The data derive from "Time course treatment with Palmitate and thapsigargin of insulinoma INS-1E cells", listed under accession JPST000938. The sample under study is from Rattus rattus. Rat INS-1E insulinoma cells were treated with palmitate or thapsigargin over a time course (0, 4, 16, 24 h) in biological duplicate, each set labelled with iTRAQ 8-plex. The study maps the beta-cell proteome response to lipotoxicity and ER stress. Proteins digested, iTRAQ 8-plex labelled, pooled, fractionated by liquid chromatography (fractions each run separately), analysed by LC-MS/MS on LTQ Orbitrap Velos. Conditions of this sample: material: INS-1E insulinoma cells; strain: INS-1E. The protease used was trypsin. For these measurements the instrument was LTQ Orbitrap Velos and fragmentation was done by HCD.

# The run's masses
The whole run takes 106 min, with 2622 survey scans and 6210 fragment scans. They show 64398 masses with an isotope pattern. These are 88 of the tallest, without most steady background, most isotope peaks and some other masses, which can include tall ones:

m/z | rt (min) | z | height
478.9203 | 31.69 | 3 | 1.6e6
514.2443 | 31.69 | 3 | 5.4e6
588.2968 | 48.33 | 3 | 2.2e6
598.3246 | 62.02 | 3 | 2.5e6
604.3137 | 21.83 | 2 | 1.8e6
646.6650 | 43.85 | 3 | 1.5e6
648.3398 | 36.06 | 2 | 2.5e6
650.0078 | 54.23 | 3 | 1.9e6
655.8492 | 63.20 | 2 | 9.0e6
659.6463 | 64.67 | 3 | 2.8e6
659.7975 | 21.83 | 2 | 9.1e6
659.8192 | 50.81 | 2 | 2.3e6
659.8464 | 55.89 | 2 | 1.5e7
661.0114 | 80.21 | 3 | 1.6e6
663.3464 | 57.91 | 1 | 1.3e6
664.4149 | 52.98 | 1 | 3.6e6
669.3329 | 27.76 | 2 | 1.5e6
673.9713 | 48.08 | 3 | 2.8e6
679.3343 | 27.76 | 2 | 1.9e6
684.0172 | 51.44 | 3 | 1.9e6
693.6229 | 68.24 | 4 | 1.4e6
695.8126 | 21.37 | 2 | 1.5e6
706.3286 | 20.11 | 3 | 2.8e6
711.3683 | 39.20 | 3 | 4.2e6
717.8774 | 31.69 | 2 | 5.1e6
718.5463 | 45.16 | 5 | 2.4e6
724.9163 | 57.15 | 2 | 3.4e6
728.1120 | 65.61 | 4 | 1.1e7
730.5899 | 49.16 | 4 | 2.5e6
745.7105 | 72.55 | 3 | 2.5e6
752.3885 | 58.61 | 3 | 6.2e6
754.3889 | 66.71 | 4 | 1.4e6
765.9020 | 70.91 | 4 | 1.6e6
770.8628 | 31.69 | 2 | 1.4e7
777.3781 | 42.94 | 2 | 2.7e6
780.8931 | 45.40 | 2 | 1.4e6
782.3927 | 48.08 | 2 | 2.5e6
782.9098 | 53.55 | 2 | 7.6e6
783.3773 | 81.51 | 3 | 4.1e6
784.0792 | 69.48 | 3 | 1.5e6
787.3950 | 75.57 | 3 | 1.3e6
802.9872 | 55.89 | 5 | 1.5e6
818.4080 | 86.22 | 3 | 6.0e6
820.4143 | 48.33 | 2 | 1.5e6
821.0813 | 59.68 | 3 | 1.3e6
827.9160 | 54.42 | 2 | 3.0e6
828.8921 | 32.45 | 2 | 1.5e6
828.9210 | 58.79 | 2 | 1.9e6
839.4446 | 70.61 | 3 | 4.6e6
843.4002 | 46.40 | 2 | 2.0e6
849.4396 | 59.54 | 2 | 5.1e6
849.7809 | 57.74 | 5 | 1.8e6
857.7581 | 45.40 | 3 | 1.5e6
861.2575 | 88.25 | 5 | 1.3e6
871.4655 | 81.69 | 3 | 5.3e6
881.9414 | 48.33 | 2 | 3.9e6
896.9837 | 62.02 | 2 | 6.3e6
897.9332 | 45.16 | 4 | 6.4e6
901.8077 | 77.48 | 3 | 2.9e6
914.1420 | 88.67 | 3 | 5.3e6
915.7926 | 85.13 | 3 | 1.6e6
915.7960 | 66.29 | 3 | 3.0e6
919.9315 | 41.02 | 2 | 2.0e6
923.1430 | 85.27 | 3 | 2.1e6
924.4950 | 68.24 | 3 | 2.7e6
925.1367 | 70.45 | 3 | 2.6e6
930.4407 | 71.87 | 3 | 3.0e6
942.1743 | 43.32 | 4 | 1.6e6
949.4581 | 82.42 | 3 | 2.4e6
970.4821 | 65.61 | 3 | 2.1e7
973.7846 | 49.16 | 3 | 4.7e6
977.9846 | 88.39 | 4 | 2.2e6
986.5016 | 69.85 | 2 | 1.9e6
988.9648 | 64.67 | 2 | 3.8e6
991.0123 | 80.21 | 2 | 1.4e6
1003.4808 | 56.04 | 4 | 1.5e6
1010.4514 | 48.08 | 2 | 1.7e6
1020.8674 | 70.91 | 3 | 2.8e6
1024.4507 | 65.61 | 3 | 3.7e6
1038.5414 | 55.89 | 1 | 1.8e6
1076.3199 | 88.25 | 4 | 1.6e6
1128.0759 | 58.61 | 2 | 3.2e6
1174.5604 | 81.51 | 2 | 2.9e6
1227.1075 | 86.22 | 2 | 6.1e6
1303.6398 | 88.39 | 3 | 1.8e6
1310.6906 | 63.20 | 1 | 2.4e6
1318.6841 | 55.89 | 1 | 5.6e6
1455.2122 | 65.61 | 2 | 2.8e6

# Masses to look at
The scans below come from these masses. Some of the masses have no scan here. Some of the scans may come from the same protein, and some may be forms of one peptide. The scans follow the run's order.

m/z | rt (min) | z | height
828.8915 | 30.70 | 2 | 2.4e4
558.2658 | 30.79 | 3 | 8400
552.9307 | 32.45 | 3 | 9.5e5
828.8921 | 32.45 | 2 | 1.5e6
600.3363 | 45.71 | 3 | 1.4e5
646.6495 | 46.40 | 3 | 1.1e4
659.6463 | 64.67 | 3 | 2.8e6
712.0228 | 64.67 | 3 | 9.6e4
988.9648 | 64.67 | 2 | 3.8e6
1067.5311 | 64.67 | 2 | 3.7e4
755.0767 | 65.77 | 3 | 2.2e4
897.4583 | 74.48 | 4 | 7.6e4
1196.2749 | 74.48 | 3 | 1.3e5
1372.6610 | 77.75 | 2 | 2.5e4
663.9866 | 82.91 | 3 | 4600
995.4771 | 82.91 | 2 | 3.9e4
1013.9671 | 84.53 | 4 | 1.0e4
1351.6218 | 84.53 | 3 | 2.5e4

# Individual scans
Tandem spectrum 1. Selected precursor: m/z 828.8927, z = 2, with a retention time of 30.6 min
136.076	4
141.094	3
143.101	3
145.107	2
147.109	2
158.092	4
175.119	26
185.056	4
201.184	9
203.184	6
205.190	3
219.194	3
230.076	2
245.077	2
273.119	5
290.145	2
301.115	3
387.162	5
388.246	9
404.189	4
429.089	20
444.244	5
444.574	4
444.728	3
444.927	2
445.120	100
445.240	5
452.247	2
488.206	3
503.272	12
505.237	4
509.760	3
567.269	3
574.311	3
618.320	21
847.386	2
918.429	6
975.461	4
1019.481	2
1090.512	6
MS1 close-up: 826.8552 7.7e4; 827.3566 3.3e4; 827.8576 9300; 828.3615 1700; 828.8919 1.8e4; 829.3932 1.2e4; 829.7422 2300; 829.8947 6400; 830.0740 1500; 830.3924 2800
Peak identities:
ion	m/z
y_1	175.119
y_2	290.145
y_3	404.189
y_4	505.237
y_5	618.320
y_7	847.386
y_8	918.429
y_9	1019.481
y_10	1090.512
b_1	452.247
b_2	567.269
y_1-NH3	158.092
y_2-NH3	273.119
y_3-NH3	387.162
y_4-NH3	488.206
b_2-CH4SO	503.272
b_3-CH4SO	574.311
b_7-CH4SO	975.461
AND internal	301.115
Candidate: (itraq8)-M(ox)DATANDITNDR (prob. 0.99)

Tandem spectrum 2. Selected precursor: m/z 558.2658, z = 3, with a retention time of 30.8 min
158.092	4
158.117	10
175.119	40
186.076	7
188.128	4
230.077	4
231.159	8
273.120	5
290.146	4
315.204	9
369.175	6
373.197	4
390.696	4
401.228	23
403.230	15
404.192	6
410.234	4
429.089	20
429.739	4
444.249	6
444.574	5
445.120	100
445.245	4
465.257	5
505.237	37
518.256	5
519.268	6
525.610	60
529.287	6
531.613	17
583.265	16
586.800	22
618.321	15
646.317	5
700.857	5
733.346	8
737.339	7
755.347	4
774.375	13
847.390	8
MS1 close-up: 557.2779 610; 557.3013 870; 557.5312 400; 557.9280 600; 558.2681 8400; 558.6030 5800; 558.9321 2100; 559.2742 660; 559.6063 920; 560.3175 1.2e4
Compared with scan 1, the neutral mass is about 16.00 Da heavier. Shared peaks include scan 1's y_1, y_2, y_3, y_4, y_5 and y_7. Moved by the same mass: that scan's b_2 to 583.265.
Peak identities:
ion	m/z
y_1	175.119
y_2	290.146
y_3	404.192
y_4	505.237
y_5	618.321
y_6	733.346
y_7	847.390
b_2	583.265
b_4	755.347
y_1-NH3	158.092
y_2-NH3	273.120
b_4-H2O	737.339
Candidate: (itraq8)-M(diox)DATANDITNDR (prob. 0.90)

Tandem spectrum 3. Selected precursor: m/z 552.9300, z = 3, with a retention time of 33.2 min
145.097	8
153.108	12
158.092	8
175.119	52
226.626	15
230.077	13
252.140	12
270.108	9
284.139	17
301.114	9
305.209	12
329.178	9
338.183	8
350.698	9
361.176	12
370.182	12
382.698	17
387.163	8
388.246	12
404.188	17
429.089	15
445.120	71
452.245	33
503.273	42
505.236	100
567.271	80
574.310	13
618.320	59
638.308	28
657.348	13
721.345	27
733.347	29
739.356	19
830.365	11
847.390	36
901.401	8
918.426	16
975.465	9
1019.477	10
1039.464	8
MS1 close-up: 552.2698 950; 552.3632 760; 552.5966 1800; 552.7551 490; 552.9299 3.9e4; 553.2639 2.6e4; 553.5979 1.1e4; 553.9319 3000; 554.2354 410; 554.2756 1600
The same neutral mass as scan 1, at another charge, but 3 min later. Shared peaks include scan 1's b_2, y_1, y_3, y_4, y_5, y_7, y_8 and y_9.
Peak identities:
ion	m/z
y_1	175.119
y_3	404.188
y_4	505.236
y_5	618.320
y_6	733.347
y_7	847.390
y_8	918.426
y_9	1019.477
b_1	452.245
b_2	567.271
b_3	638.308
b_4	739.356
b_7	1039.464
y_1-NH3	158.092
y_3-NH3	387.163
y_7-NH3	830.365
y_8-NH3	901.401
b_2-CH4SO	503.273
b_3-CH4SO	574.310
b_4-H2O	721.345
b_7-CH4SO	975.465
ND internal	230.077
AND internal	301.114
ITN internal	329.178
whole tag	305.209
Candidate: (itraq8)-M(ox)DATANDITNDR (prob. 0.99)

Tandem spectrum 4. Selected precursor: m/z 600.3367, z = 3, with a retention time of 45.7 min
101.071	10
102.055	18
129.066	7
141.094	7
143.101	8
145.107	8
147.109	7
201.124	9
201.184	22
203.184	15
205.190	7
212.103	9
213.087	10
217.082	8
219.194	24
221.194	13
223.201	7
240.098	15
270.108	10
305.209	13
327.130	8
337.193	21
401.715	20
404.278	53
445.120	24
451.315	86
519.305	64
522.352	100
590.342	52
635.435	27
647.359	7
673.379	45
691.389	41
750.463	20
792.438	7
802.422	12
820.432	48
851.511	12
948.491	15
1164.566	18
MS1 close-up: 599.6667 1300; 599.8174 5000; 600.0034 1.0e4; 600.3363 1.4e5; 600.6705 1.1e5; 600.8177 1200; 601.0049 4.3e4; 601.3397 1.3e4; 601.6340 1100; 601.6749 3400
Peak identities:
ion	m/z
y_1	451.315
y_2	522.352
y_3	635.435
y_4	750.463
y_5	851.511
b_1	404.278
b_2	519.305
b_3	590.342
b_4	691.389
b_5	820.432
b_6	948.491
b_8	1164.566
b_4-H2O	673.379
b_5-H2O	802.422
a_5	792.438
TD internal	217.082
imm. Q	101.071
imm. E	102.055
whole tag	305.209
Candidate: (itraq8)-VDATEQTDLAK(itraq8) (prob. 0.99)

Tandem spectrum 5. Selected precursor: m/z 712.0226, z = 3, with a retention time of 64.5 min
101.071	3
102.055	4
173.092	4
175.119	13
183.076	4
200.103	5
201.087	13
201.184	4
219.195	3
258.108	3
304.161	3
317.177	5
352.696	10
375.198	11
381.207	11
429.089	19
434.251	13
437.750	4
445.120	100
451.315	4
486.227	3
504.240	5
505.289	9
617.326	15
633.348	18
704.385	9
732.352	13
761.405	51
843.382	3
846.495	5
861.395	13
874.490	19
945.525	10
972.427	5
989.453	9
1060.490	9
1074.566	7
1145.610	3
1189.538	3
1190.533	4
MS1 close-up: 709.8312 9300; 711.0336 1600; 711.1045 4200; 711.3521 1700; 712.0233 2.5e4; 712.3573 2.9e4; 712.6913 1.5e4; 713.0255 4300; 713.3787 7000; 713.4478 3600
Peak identities:
ion	m/z
y_1	175.119
y_2	304.161
y_3	375.198
y_4	504.240
y_5	617.326
y_6	732.352
y_7	861.395
y_8	989.453
y_9	1060.490
y_10	1189.538
b_1	434.251
b_2	505.289
b_3	633.348
b_4	704.385
b_5	761.405
b_6	874.490
b_7	945.525
b_8	1074.566
b_9	1145.610
y_4-H2O	486.227
y_7-H2O	843.382
y_8-NH3	972.427
a_6	846.495
AE-CO internal	173.092
AE-H2O internal	183.076
AQ internal	200.103
AE internal	201.087
QE internal	258.108
imm. Q	101.071
imm. E	102.055
Candidate: (itraq8)-EAQAGLAEAQEDLEAER (prob. 0.99)

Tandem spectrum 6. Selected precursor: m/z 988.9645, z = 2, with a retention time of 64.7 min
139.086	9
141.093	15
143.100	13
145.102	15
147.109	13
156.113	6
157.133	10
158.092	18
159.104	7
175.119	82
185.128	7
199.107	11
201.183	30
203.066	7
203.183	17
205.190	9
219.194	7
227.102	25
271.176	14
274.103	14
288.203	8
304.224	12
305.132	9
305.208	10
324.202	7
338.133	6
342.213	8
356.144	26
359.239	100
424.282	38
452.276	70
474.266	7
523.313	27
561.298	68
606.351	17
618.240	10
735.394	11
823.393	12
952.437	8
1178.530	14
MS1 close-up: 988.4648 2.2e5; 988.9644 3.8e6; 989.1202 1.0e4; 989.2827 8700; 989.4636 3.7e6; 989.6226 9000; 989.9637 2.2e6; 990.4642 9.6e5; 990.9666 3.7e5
Peak identities:
ion	m/z
y_1	175.119
y_2	288.203
y_3	359.239
y_4	474.266
y_5	561.298
y_7	823.393
y_8	952.437
y_10	1178.530
b_1	452.276
b_2	523.313
y_1-NH3	158.092
y_2-NH3	271.176
y_3-NH3	342.213
b_3-CH4SO	606.351
b_4-CH4SO	735.394
a_1	424.282
AL-CO internal	157.133
AL internal	185.128
EP-CO internal	199.107
DS internal	203.066
EP internal	227.102
SDA internal	274.103
EPE-H2O internal	338.133
EPE internal	356.144
PEEFD internal	618.240
whole tag	305.208
Candidate: (itraq8)-FAM(ox)EPEEFDSDALR (prob. 0.99)

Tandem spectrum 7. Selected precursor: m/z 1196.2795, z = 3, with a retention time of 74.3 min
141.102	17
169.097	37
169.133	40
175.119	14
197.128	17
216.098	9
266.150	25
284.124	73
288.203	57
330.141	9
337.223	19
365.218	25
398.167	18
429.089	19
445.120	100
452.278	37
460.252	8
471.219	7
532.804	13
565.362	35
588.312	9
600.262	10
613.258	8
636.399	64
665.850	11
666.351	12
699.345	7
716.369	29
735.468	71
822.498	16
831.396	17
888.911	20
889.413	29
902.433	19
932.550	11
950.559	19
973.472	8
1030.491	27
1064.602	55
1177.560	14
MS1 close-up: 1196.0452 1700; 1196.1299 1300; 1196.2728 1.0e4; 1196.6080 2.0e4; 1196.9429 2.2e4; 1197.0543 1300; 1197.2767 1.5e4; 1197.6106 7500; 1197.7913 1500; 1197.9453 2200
Peak identities:
ion	m/z
y_1	175.119
y_2	288.203
y_4	460.252
y_5	588.312
y_6	716.369
y_7	831.396
y_8	902.433
y_9	973.472
y_10	1030.491
y_11	1177.560
y_17 2+	888.911
b_1	452.278
b_2	565.362
b_3	636.399
b_4	735.468
b_5	822.498
b_6	950.559
b_7	1064.602
y_6-NH3	699.345
b_6-H2O	932.550
PA-CO internal	141.102
PA internal	169.097
VP-CO internal	169.133
VP internal	197.128
SQ internal	216.098
PAP internal	266.150
PAD internal	284.124
SQN internal	330.141
VPAP internal	365.218
NPAD internal	398.167
PTGSQ internal	471.219
PTGSQE internal	600.262
y_17 2+ M+1	889.413
Candidate: (itraq8)-FLAVSQNPADVPAPVPTGSQEFGAADQQGDLR (prob. 0.90)

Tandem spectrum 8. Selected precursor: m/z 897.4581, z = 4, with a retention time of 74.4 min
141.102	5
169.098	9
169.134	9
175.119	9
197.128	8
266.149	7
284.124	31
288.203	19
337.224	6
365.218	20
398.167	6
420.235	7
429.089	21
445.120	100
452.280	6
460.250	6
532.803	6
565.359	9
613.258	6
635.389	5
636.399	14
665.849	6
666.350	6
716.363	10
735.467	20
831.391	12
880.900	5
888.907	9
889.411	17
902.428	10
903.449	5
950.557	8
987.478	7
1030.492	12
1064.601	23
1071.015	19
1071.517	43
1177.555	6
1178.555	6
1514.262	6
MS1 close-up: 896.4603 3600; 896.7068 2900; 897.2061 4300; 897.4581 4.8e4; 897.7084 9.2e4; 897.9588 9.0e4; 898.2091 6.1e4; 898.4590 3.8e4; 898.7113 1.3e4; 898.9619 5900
The same neutral mass as scan 7, in a different charge state and at about the same time. Shared peaks include that scan's y_2, y_4, y_6, y_7, y_8, y_10, y_11 and y_17 2+.
Peak identities:
ion	m/z
y_1	175.119
y_2	288.203
y_4	460.250
y_6	716.363
y_7	831.391
y_8	902.428
y_10	1030.492
y_11	1177.555
y_17 2+	888.907
y_21 2+	1071.015
b_1	452.280
b_2	565.359
b_3	636.399
b_4	735.467
b_6	950.557
b_7	1064.601
PAP internal	266.149
PAD internal	284.124
VPAP internal	365.218
NPAD internal	398.167
y_17 2+ M+1	889.411
y_21 2+ M+1	1071.517
y_11 M+1	1178.555
Candidate: (itraq8)-FLAVSQNPADVPAPVPTGSQEFGAADQQGDLR (prob. 0.99)

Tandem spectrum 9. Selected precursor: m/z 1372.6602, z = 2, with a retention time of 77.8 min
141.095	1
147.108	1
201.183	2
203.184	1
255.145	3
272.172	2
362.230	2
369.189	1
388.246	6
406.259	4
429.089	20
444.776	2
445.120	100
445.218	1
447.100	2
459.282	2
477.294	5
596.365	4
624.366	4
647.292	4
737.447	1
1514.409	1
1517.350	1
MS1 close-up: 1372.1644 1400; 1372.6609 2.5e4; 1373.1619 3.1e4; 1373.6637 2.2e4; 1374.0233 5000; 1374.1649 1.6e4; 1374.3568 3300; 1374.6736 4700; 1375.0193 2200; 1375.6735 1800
Peak identities:
ion	m/z
y_2	272.172
y_5	647.292
b_1	406.259
b_2	477.294
b_3	624.366
b_4	737.447
y_2-NH3	255.145
y_3-NH3	369.189
b_2-H2O	459.282
a_3	596.365
Candidate: (itraq8)-TAFLAEDFNAEEINLDC(cam)TNPR (prob. 0.90)

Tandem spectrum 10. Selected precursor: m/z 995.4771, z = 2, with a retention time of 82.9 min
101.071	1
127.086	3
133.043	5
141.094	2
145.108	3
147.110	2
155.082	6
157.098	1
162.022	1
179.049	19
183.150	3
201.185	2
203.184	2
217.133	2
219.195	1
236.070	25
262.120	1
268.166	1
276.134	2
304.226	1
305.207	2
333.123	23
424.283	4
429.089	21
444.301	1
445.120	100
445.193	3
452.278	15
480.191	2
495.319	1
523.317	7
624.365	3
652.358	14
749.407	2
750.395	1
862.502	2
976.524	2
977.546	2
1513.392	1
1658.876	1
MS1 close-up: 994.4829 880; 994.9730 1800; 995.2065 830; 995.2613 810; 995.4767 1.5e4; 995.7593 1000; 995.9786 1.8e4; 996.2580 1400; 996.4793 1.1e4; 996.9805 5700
Peak identities:
ion	m/z
y_1	179.049
y_2	236.070
y_3	333.123
y_4	480.191
b_1	452.278
b_2	523.317
b_3	652.358
b_4	749.407
b_5	862.502
b_7	976.524
a_1	424.283
a_2	495.319
a_3	624.365
PG-CO internal	127.086
PG internal	155.082
GGF internal	262.120
PIG internal	268.166
FQ internal	276.134
imm. Q	101.071
imm. C(cam)	133.043
whole tag	305.207
Candidate: (itraq8)-FAEPIGGFQC(cam)VFPGC(cam) (prob. 0.99)

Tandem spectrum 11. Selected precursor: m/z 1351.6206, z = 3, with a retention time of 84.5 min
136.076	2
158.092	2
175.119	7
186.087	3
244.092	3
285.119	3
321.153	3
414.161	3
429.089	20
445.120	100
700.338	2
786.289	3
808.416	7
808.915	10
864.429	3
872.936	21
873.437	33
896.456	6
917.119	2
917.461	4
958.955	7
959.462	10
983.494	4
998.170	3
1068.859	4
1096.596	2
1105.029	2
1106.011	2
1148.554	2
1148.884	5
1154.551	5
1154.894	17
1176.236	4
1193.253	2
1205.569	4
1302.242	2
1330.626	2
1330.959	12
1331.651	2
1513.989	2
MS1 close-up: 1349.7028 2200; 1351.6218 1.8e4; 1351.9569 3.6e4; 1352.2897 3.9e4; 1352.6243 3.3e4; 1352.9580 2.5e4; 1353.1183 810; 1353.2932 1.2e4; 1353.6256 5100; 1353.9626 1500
Peak identities:
ion	m/z
y_1	175.119
y_5	700.338
y_7	896.456
y_8	983.494
y_13 2+	808.416
y_14 2+	872.936
y_16 2+	958.955
b_3	285.119
b_4	414.161
b_7	786.289
y_1-NH3	158.092
y_2-NH3	321.153
y_14-NH3 2+	864.429
imm. Y	136.076
y_13 2+ M+1	808.915
y_14 2+ M+1	873.437
y_16 2+ M+1	959.462
Candidate: (ac)-GANEDQEM(ox)ELEALRSIYEGDESFRELSPVSFQYR (prob. 0.90)

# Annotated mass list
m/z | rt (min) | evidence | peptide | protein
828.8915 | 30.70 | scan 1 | (itraq8)-M(ox)DATANDITNDR | Pdia4
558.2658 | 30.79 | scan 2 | (itraq8)-M(diox)DATANDITNDR | Pdia4
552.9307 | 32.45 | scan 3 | (itraq8)-M(ox)DATANDITNDR | Pdia4
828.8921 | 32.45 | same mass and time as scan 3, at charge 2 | (itraq8)-M(ox)DATANDITNDR | Pdia4
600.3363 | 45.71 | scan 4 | (itraq8)-VDATEQTDLAK(itraq8) | Pdia4
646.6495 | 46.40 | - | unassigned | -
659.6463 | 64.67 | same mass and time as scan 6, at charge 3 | (itraq8)-FAM(ox)EPEEFDSDALR | a variant or close relative of Pdia4
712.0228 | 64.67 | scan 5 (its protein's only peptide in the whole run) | (itraq8)-EAQAGLAEAQEDLEAER | Myh14 (rests on one peptide)
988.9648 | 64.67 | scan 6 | (itraq8)-FAM(ox)EPEEFDSDALR | a variant or close relative of Pdia4
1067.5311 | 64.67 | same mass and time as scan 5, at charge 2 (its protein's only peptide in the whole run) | (itraq8)-EAQAGLAEAQEDLEAER | Myh14 (rests on one peptide)
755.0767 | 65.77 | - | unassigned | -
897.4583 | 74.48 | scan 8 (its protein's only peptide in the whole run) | (itraq8)-FLAVSQNPADVPAPVPTGSQEFGAADQQGDLR | Golga2 (rests on one peptide)
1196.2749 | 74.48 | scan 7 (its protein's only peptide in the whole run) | (itraq8)-FLAVSQNPADVPAPVPTGSQEFGAADQQGDLR | Golga2 (rests on one peptide)
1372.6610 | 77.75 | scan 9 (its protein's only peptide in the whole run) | (itraq8)-TAFLAEDFNAEEINLDC(cam)TNPR | Rabl3 (rests on one peptide)
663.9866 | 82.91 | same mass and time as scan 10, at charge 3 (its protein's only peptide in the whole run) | (itraq8)-FAEPIGGFQC(cam)VFPGC(cam) | Ppme1 (rests on one peptide)
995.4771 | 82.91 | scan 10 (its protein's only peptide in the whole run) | (itraq8)-FAEPIGGFQC(cam)VFPGC(cam) | Ppme1 (rests on one peptide)
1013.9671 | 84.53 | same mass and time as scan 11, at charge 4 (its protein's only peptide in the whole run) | (ac)-GANEDQEM(ox)ELEALRSIYEGDESFRELSPVSFQYR | Rwdd4 (rests on one peptide)
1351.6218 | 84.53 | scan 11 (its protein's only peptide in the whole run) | (ac)-GANEDQEM(ox)ELEALRSIYEGDESFRELSPVSFQYR | Rwdd4 (rests on one peptide)

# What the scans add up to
- Scans 1, 2, 3, 4 and 6: 3 peptides of Protein disulfide-isomerase A4 (Pdia4, P38659, Rattus norvegicus) or of its close relatives.